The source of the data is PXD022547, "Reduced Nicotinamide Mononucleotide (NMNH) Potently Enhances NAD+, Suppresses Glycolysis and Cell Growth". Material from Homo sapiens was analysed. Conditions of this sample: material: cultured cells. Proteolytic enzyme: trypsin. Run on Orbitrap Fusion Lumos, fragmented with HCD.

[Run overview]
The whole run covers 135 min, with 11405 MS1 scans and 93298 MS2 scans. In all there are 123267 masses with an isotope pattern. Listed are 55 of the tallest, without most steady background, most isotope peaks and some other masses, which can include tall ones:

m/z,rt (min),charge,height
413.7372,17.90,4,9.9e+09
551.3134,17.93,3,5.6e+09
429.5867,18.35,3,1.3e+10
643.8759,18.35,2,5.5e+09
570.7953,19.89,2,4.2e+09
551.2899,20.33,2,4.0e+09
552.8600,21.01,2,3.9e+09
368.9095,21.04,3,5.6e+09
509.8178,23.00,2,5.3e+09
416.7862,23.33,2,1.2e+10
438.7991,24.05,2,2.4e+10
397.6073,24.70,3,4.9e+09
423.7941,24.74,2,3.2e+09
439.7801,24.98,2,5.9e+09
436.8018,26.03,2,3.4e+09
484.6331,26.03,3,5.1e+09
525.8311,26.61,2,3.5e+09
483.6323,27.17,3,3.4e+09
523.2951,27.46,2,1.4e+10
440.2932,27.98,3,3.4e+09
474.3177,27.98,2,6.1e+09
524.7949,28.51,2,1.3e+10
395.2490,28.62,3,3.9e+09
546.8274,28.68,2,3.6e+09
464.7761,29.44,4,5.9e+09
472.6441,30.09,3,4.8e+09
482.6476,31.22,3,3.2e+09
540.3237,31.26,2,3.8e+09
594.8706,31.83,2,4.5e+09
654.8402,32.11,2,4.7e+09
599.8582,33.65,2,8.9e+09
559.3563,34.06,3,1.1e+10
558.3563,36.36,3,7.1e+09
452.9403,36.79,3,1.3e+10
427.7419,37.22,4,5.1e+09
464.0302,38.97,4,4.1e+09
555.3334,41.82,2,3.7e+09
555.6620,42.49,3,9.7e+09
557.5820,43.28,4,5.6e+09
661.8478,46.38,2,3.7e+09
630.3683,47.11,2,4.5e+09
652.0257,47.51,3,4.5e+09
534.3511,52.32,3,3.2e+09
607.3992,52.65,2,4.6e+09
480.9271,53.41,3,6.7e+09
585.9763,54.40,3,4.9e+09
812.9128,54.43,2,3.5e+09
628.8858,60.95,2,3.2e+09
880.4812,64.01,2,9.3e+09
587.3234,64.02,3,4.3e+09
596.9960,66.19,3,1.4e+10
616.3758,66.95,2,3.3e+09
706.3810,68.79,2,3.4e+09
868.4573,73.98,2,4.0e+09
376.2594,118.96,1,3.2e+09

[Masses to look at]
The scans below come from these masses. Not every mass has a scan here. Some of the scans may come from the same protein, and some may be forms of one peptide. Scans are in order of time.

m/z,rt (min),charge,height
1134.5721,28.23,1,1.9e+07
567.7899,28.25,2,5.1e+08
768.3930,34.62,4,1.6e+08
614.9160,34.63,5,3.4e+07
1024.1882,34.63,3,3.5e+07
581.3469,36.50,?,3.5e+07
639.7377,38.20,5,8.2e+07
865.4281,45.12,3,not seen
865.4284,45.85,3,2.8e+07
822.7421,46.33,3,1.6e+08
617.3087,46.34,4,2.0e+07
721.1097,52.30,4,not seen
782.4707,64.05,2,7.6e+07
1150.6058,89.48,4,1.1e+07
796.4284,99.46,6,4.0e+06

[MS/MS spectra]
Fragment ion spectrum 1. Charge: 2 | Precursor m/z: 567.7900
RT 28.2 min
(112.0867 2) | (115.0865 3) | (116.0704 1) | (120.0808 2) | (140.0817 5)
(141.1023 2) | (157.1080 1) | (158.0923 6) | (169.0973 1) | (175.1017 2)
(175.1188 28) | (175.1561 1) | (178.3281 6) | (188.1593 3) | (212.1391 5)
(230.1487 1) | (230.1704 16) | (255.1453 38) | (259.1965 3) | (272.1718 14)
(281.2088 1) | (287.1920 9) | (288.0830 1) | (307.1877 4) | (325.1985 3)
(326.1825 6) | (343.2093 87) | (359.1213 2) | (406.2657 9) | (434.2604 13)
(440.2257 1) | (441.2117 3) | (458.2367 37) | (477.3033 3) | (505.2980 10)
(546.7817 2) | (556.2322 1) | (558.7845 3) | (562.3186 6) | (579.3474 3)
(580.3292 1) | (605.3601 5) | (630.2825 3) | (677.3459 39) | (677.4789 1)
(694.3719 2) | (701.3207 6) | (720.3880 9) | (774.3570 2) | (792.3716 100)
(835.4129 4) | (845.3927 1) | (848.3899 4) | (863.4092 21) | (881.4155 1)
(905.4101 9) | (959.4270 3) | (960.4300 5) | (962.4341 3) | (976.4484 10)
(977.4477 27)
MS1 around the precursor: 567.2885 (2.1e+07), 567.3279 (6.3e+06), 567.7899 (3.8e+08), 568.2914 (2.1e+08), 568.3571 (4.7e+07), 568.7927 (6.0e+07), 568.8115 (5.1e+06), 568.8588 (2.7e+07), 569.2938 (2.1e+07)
Putative IDs: {"[+229.1629]-GFAGDDAPR": 0.99}
Protein: Actin, cytoplasmic 2 (ACTG1, P63261) (or a close relative)
Fragment assignments:
792.3716  b6+
343.2093  y3+
677.3459  b5+
255.1453  y2-NH3+
458.2367  y4+
175.1188  y1+
863.4092  b7+
230.1704  whole tag
272.1718  y2+
434.2604  b2+
505.2980  b3+
287.1920  b1+
406.2657  a2+
701.3207  y7+
562.3186  b4+
158.0923  y1-NH3+
326.1825  y3-NH3+
835.4129  a7+
848.3899  y8+
477.3033  a3+
558.7845  precursor-H2O++
259.1965  a1+
325.1985  y3-H2O+
630.2825  y6+
441.2117  y4-NH3+
774.3570  b6-H2O+
359.1213  int(AGDD)
112.0867  immonium R-NH3
141.1023  int(AP-CO)
120.0808  immonium F
169.0973  int(AP)
288.0830  int(GDD)
440.2257  y4-H2O+
845.3927  b7-H2O+
157.1080  y1-H2O+
556.2322  y5-NH3+

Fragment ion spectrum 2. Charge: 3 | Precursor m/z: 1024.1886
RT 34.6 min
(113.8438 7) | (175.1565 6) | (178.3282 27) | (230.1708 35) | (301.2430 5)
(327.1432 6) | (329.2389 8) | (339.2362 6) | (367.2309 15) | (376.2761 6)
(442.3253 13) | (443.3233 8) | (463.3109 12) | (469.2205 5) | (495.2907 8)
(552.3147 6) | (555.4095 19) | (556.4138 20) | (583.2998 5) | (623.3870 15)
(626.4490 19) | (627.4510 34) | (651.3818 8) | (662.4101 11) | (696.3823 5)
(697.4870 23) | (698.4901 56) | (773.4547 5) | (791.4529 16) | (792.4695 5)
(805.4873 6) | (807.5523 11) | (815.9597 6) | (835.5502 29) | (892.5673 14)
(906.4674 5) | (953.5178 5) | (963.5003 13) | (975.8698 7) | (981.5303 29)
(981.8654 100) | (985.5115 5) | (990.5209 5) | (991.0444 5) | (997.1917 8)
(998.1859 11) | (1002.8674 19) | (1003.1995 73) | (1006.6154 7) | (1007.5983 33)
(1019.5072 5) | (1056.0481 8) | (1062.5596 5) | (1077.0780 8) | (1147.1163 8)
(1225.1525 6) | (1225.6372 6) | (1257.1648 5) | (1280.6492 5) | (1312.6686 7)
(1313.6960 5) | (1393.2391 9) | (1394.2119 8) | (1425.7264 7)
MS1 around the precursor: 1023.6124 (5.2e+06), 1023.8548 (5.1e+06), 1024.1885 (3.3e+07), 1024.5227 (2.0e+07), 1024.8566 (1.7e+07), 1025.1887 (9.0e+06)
Putative IDs: {"[+229.1629]-HQGVM[+15.9949]VGM[+15.9949]GQK[+229.1629]DSYVGDEAQSK[+229.1629]": 0.90}
Protein: Actin, cytoplasmic 2 (ACTG1, P63261) (or a close relative)
Fragment assignments:
230.1708  whole tag
1002.8674  precursor-CH4SO+++
791.4529  y5+
367.2309  b1+
623.3870  a4+
963.5003  y7+
463.3109  y2+
662.4101  y4+
495.2907  b2+
651.3818  b4+
1312.6686  y10+
339.2362  a1+
376.2761  y1+
552.3147  b3+
1225.6372  y9+
1062.5596  y8+
985.5115  y14++
906.4674  y6+

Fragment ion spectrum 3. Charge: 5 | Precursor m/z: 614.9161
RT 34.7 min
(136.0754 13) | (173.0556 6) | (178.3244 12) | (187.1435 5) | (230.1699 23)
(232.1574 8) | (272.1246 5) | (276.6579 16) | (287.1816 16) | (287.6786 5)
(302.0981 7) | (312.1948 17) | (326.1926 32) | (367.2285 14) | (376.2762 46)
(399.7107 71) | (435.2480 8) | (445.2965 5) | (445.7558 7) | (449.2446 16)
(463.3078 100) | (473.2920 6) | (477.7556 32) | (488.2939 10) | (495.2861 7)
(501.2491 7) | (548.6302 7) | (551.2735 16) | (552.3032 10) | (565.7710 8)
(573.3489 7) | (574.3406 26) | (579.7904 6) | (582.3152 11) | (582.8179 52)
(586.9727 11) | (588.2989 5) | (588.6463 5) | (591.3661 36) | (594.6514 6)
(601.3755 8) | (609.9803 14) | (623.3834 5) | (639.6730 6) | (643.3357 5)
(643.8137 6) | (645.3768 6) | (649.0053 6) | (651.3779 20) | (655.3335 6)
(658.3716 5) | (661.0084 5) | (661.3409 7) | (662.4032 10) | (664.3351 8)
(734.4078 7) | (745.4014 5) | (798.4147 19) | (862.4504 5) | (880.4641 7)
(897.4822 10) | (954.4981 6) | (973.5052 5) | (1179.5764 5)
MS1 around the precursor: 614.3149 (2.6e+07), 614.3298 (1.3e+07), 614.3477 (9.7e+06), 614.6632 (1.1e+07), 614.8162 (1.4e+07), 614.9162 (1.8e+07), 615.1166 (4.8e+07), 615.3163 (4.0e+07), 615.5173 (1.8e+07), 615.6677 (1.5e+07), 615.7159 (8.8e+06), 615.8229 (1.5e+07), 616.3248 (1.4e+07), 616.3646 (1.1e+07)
The same neutral mass as scan 2, at another charge and at about the same time. Shared peaks include scan 2's b1+, b2+, b4+, y1+, y2+ and y4+.
Putative IDs: {"[+229.1629]-HQGVM[+15.9949]VGM[+15.9949]GQK[+229.1629]DSYVGDEAQSK[+229.1629]": 0.99}
Protein: Actin, cytoplasmic 2 (ACTG1, P63261) (or a close relative)
Fragment assignments:
463.3078  y2+
399.7107  b5++
376.2762  y1+
591.3661  y3+
477.7556  b7++
326.1926  b4++
574.3406  y3-NH3+
230.1699  whole tag
651.3779  b4+
798.4147  b5+
449.2446  b6++
551.2735  b8++
287.1816  y3-H2O++
276.6579  b3++
367.2285  b1+
136.0754  immonium Y
586.9727  b12+++
662.4032  y4+
897.4822  b6+
232.1574  y2++
548.6302  b11+++
495.2861  b2+
302.0981  int(GDE)
954.4981  b7+
643.8137  b10++
645.3768  y4-NH3+
173.0556  int(GD)
473.2920  int(K[+229.1629]D)
623.3834  a4+
445.2965  y2-H2O+
272.1246  int(VGD)
658.3716  int(GQK[+229.1629]D)

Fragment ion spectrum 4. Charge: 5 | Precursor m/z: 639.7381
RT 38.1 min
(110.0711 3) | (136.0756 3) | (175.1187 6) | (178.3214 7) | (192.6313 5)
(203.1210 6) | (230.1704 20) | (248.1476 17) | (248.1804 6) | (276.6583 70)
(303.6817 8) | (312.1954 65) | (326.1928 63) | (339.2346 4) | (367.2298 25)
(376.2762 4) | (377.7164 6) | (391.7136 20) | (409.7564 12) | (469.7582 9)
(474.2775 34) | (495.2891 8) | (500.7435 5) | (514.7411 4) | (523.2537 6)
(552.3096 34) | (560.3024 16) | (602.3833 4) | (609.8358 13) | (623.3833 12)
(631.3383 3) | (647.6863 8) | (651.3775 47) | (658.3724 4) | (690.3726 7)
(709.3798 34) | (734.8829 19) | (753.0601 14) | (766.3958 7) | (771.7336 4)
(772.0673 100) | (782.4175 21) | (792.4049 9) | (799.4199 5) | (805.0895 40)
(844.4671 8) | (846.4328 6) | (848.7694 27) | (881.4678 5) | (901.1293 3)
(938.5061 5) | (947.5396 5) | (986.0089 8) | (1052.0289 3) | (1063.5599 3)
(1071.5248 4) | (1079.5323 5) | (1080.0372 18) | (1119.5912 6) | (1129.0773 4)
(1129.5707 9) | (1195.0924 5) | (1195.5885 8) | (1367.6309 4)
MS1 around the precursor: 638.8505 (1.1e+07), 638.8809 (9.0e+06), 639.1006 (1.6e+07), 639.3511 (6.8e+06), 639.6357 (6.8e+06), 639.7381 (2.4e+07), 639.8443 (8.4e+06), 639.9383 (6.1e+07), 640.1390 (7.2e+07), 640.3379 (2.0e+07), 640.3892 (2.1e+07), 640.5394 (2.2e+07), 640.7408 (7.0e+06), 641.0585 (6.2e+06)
Relative to scan 3, this peptide measures about 124.11 Da heavier. Recurring here: scan 3's b1+, b2+, b3++, b4+ and b4++.
Putative IDs: {"[+229.1629]-HQGVMVGMGQK[+229.1629]DSYVGDEAQSK[+229.1629]R": 0.99}
Protein: Actin, cytoplasmic 2 (ACTG1, P63261) (or a close relative)
Fragment assignments:
772.0673  y17+++
276.6583  b3++
326.1928  b4++
651.3775  b4+
805.0895  y18+++
552.3096  b3+
709.3798  y15+++
474.2775  y6++
848.7694  y19+++
367.2298  b1+
782.4175  b5+
391.7136  b5++
230.1704  whole tag
734.8829  y11++
248.1476  b2++
560.3024  y8++
753.0601  y16+++
609.8358  y9++
409.7564  y5++
623.3833  a4+
469.7582  b7++
1129.5707  y16++ isotope
495.2891  b2+
647.6863  y13+++
690.3726  y14+++
1119.5912  y8+
175.1187  y1+
947.5396  y6+
799.4199  precursor++++
938.5061  b7+
339.2346  a1+
602.3833  y3-NH3+
1129.0773  y16++
658.3724  int(GQK[+229.1629]D)
110.0711  immonium H
1063.5599  y15++
136.0756  immonium Y

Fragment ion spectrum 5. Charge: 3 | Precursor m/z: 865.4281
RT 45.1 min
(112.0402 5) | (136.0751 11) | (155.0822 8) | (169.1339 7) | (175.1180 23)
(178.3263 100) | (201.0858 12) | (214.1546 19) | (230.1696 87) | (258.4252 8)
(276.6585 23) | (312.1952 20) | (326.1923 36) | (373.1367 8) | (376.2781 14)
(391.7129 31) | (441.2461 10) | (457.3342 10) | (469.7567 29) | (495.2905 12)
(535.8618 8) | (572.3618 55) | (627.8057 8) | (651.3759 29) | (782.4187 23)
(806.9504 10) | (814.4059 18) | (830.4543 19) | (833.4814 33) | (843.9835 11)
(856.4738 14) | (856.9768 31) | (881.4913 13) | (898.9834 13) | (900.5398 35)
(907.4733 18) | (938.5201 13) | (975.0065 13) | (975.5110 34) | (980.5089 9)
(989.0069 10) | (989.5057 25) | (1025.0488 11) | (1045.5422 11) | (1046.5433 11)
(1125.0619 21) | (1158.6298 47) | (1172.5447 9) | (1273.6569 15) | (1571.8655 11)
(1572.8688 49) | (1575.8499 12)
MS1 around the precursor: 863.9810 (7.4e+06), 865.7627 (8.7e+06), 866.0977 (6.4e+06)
Compared with scan 4, this peptide measures about 600.39 Da lighter. Recurring here: that scan's b2+, b3++, b4+, b4++, b5+, b5++ and b7++.
Putative IDs: {"[+229.1629]-HQGVMVGMGQK[+229.1629]DSYVGDEAQ": 0.90}
Protein: Actin, cytoplasmic 2 (ACTG1, P63261) (or a close relative)
Fragment assignments:
230.1696  whole tag
326.1923  b4++
391.7129  b5++
469.7567  b7++
651.3759  b4+
276.6585  b3++
782.4187  b5+
907.4733  b13++
881.4913  b6+
495.2905  b2+
201.0858  y2-NH3+
136.0751  immonium Y
989.0069  b14++
441.2461  b6++
373.1367  int(GDEA)

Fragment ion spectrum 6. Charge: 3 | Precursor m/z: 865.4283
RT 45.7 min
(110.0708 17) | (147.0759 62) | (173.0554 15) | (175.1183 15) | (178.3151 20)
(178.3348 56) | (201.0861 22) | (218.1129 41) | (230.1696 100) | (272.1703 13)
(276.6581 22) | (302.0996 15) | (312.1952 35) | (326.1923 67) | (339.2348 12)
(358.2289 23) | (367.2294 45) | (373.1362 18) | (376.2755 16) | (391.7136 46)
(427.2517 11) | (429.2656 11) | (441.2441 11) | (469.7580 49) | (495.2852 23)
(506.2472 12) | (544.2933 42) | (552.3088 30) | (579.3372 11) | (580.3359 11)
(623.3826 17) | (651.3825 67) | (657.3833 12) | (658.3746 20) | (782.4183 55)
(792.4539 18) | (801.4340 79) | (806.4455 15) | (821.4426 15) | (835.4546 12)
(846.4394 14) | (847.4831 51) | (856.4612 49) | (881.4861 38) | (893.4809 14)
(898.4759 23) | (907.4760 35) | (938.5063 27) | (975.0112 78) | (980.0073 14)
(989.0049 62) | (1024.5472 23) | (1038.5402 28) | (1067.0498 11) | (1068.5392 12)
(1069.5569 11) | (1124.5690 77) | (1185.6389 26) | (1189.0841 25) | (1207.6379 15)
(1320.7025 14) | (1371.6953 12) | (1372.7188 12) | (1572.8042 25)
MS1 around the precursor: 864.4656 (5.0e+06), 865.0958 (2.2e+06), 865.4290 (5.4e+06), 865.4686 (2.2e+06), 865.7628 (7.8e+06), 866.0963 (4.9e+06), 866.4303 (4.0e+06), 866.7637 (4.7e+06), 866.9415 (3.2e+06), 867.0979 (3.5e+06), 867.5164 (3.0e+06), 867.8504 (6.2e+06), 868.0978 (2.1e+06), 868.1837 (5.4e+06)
Same precursor as scan 5. Recurring here: that scan's b4++, b5+, b5++, b6+, b6++, b7++, b13++ and b14++.
Putative IDs: {"[+229.1629]-HQGVMVGMGQK[+229.1629]DSYVGDEAQ": 0.99}
Protein: Actin, cytoplasmic 2 (ACTG1, P63261) (or a close relative)
Fragment assignments:
230.1696  whole tag
1124.5690  b17++
326.1923  b4++
651.3825  b4+
989.0049  b14++
147.0759  y1+
782.4183  b5+
469.7580  b7++
391.7136  b5++
367.2294  b1+
218.1129  y2+
881.4861  b6+
907.4760  b13++
552.3088  b3+
1038.5402  b15++
938.5063  b7+
1189.0841  b18++
898.4759  b13-H2O++
495.2852  b2+
276.6581  b3++
201.0861  y2-NH3+
658.3746  int(GQK[+229.1629]D)
373.1362  int(GDEA)
623.3826  a4+
110.0708  immonium H
302.0996  int(GDE)
806.4455  b11++
173.0554  int(GD)
980.0073  b14-H2O++
339.2348  a1+
1069.5569  b8+
1067.0498  b16++
441.2441  b6++

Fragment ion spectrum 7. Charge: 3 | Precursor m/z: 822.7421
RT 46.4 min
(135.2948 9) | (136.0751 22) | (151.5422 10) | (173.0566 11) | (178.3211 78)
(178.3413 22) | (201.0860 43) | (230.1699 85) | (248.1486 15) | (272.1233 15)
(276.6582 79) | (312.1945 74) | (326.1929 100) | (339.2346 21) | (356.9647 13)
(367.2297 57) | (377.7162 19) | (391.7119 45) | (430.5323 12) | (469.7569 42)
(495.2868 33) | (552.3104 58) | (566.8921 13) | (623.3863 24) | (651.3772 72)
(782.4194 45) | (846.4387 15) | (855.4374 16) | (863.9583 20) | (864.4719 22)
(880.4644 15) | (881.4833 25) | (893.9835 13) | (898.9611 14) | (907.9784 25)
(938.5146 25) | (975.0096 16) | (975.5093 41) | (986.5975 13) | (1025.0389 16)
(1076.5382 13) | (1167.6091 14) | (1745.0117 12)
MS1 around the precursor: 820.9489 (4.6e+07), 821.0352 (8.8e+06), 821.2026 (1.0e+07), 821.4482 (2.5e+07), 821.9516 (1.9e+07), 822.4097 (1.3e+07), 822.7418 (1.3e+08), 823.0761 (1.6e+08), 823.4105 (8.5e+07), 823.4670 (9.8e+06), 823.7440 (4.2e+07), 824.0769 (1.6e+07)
Compared with scan 5, the neutral mass is about 128.06 Da lighter. Shared peaks include that scan's b2+, b3++, b4+, b4++, b5+, b5++, b6+ and b7++.
Putative IDs: {"[+229.1629]-HQGVMVGMGQK[+229.1629]DSYVGDEA": 0.90}
Protein: Actin, cytoplasmic 2 (ACTG1, P63261) (or a close relative)
Fragment assignments:
326.1929  b4++
230.1699  whole tag
276.6582  b3++
651.3772  b4+
552.3104  b3+
367.2297  b1+
391.7119  b5++
782.4194  b5+
201.0860  y2-H2O+
469.7569  b7++
495.2868  b2+
938.5146  b7+
881.4833  b6+
623.3863  a4+
136.0751  immonium Y
339.2346  a1+
863.9583  b12++
855.4374  b12-NH3++
248.1486  b2++
272.1233  int(VGD)
898.9611  b13-NH3++
173.0566  int(GD)

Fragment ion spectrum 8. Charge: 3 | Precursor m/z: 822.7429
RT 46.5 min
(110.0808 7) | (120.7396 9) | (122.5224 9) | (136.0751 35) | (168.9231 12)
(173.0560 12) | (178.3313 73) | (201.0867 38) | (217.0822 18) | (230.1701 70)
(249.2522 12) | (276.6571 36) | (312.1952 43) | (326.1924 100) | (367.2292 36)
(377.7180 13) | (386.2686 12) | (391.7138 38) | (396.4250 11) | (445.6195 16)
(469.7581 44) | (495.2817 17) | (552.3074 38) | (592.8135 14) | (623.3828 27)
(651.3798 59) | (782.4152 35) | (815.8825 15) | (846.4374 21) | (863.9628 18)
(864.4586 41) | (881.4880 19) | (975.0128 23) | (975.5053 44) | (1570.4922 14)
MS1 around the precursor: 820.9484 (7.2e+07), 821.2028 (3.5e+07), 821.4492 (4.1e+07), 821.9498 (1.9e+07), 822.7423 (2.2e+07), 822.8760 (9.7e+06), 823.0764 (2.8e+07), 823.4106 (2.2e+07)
The same precursor as scan 7 and at about the same time. Shared peaks include scan 7's b3++, b4+, b4++, b5+, b5++, b6+, b7++ and b12++.
Putative IDs: {"[+229.1629]-HQGVMVGMGQK[+229.1629]DSYVGDEA": 0.90}
Protein: Actin, cytoplasmic 2 (ACTG1, P63261) (or a close relative)
Fragment assignments:
326.1924  b4++
230.1701  whole tag
651.3798  b4+
469.7581  b7++
864.4586  b6-NH3+
391.7138  b5++
201.0867  y2-H2O+
552.3074  b3+
367.2292  b1+
276.6571  b3++
782.4152  b5+
136.0751  immonium Y
623.3828  a4+
881.4880  b6+
863.9628  b12++
495.2817  b2+
173.0560  int(GD)

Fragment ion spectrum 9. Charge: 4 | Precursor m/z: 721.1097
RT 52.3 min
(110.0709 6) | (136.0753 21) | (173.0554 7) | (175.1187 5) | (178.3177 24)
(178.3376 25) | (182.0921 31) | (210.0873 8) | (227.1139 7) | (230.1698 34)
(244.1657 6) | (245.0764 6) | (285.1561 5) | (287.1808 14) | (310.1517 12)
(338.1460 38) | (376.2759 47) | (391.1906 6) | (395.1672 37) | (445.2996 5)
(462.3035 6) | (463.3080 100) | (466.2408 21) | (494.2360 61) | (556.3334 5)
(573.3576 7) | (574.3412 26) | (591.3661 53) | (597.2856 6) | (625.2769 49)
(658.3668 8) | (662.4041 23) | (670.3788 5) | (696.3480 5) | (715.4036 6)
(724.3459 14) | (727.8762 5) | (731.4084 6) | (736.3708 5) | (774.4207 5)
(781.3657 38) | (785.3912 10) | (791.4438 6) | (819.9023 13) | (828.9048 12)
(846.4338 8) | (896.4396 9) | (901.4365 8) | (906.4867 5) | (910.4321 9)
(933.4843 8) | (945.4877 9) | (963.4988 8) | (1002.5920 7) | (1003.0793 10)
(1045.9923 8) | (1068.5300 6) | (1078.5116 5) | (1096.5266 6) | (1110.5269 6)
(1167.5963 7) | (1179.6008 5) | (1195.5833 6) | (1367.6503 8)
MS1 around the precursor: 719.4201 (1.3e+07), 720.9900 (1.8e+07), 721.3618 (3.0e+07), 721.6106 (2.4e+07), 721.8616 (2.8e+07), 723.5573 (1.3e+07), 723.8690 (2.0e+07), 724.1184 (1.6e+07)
Compared with scan 2, the neutral mass is about 189.13 Da lighter. The peaks in common include scan 2's y1+, y2+, y4+, y5+ and y7+.
Putative IDs: {"[+229.1629]-HQGVMVGMGQK[+72.0211]DSYVGDEAQSK[+229.1629]": 0.70}
Protein: Actin, cytoplasmic 2 (ACTG1, P63261) (or a close relative), if the peptide is right
Fragment assignments:
463.3080  y2+
591.3661  y3+
376.2759  y1+
230.1698  whole tag
574.3412  y3-NH3+
662.4041  y4+
136.0753  immonium Y
287.1808  y3-H2O++
819.9023  b13-H2O++
828.9048  b13++
785.3912  b12++
945.4877  y7-H2O+
910.4321  b14++
901.4365  b14-H2O++
1045.9923  b17++
963.4988  y7+
573.3576  y3-H2O+
173.0554  int(GD)
245.0764  int(DE)
110.0709  immonium H
791.4438  y5+
1110.5269  b18++
285.1561  int(QGV)
727.8762  b11++
774.4207  y5-NH3+
445.2996  y2-H2O+

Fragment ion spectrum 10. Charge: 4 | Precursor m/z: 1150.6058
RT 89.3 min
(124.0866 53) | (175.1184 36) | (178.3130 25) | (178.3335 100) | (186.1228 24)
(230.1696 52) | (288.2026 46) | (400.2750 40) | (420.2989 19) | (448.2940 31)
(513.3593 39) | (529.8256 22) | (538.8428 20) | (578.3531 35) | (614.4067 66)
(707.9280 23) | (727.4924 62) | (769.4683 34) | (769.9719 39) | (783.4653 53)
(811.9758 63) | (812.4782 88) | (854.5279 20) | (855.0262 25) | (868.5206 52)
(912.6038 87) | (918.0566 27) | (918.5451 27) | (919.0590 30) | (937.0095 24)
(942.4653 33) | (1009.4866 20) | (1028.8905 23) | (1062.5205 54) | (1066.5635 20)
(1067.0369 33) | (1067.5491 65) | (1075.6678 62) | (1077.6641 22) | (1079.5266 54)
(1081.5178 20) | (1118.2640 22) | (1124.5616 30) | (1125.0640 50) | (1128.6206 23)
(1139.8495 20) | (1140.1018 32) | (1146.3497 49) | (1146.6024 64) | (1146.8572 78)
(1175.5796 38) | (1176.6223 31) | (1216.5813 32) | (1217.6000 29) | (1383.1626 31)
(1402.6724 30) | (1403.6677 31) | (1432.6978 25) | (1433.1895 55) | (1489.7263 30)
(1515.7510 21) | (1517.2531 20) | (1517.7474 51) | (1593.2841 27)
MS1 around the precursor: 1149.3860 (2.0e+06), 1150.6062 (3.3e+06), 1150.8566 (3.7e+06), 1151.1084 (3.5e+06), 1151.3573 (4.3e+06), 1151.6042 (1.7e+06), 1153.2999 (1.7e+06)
Putative IDs: {"[+229.1629]-GILTLK[+72.0211]YPIEHGIVTNWDDMEK[+229.1629]IWHHTFYNELR": 0.70}
Protein: Actin, cytoplasmic 2 (ACTG1, P63261) (or a close relative), if the peptide is right
Fragment assignments:
812.4782  b12++
1146.8572  precursor-NH3++++ 2nd isotope
614.4067  b4+
1146.6024  precursor-NH3++++ isotope
727.4924  b5+
1079.5266  y8+
230.1696  whole tag
1517.7474  y22++ isotope
1125.0640  y15++ isotope
1146.3497  precursor-NH3++++
288.2026  y2+
400.2750  b2+
513.3593  b3+
175.1184  y1+
1067.0369  y14++
942.4653  y7+
1216.5813  y9+
1403.6677  y10+ isotope
1176.6223  b18++
1124.5616  y15++
1402.6724  y10+
918.5451  b14++
937.0095  y12++
1028.8905  b22+++
1128.6206  b24+++
1515.7510  y11+
1517.2531  y22++
1066.5635  b23+++

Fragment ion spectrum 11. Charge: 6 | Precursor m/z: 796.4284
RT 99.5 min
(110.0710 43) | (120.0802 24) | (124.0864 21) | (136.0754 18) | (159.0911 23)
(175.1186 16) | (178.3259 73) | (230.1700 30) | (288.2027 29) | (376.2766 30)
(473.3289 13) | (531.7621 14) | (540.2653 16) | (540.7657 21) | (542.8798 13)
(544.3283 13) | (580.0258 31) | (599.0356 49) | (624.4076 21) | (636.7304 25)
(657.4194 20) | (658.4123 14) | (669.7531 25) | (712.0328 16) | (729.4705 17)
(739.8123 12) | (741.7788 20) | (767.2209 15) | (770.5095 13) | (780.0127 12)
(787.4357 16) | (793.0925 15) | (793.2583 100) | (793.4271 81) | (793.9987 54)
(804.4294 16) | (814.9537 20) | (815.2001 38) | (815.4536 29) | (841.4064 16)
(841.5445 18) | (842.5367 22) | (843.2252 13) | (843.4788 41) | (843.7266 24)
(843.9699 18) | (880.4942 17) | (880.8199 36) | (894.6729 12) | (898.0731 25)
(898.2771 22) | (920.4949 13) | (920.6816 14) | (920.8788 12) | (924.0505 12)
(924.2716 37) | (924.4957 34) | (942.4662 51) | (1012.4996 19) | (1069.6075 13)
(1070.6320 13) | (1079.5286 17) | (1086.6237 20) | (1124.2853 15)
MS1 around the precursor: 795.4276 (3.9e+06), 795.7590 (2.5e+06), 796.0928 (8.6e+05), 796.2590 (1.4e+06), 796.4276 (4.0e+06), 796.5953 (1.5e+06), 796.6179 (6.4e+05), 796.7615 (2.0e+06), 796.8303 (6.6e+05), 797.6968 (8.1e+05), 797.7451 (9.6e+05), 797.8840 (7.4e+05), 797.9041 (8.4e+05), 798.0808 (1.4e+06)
Putative IDs: {"[+229.1629]-GILTLK[+229.1629]YPIEHGIVTNWDDM[+15.9949]EK[+229.1629]IWHHTFYNELR with an M+1 precursor": 0.85}
Protein: Actin, cytoplasmic 2 (ACTG1, P63261) (or a close relative)
Fragment assignments:
793.2583  precursor-H2O^6
793.4271  precursor-NH3^6
793.9987  b10++
942.4662  y7+
110.0710  immonium H
924.4957  b20+++
230.1700  whole tag
288.2027  y2+
120.0802  immonium F
159.0911  immonium W
540.7657  y8++ isotope
624.4076  b7++
136.0754  immonium Y
1079.5286  y8+
729.4705  b9++
540.2653  y8++
175.1186  y1+
1124.2853  b23+++
542.8798  b6++

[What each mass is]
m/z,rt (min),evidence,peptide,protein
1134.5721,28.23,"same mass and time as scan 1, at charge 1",[+229.1629]-GFAGDDAPR,ACTG1 (or a close relative)
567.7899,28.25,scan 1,[+229.1629]-GFAGDDAPR,ACTG1 (or a close relative)
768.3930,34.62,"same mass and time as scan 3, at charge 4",[+229.1629]-HQGVM[+15.9949]VGM[+15.9949]GQK[+229.1629]DSYVGDEAQSK[+229.1629],ACTG1 (or a close relative)
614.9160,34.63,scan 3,[+229.1629]-HQGVM[+15.9949]VGM[+15.9949]GQK[+229.1629]DSYVGDEAQSK[+229.1629],ACTG1 (or a close relative)
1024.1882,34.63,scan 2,[+229.1629]-HQGVM[+15.9949]VGM[+15.9949]GQK[+229.1629]DSYVGDEAQSK[+229.1629],ACTG1 (or a close relative)
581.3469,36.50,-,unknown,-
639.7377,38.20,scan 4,[+229.1629]-HQGVMVGMGQK[+229.1629]DSYVGDEAQSK[+229.1629]R,ACTG1 (or a close relative)
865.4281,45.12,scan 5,[+229.1629]-HQGVMVGMGQK[+229.1629]DSYVGDEAQ,ACTG1 (or a close relative)
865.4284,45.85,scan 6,[+229.1629]-HQGVMVGMGQK[+229.1629]DSYVGDEAQ,ACTG1 (or a close relative)
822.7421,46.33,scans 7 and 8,[+229.1629]-HQGVMVGMGQK[+229.1629]DSYVGDEA,ACTG1 (or a close relative)
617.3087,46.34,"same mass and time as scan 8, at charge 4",[+229.1629]-HQGVMVGMGQK[+229.1629]DSYVGDEA,ACTG1 (or a close relative)
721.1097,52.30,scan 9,[+229.1629]-HQGVMVGMGQK[+72.0211]DSYVGDEAQSK[+229.1629] (uncertain),"ACTG1 (or a close relative), if the peptide is right"
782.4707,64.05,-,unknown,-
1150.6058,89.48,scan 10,[+229.1629]-GILTLK[+72.0211]YPIEHGIVTNWDDMEK[+229.1629]IWHHTFYNELR (uncertain),"ACTG1 (or a close relative), if the peptide is right"
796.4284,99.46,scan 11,[+229.1629]-GILTLK[+229.1629]YPIEHGIVTNWDDM[+15.9949]EK[+229.1629]IWHHTFYNELR with an M+1 precursor,ACTG1 (or a close relative)

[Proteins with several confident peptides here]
- Scans 1, 2, 3, 4, 5, 6, 7, 8 and 11: 6 peptides of Actin, cytoplasmic 2 (ACTG1, P63261). These scans cover residues 20-28 and 40-95 of its 375 residues. Each could also come from a close relative. Scans 9 and 10 may belong here too.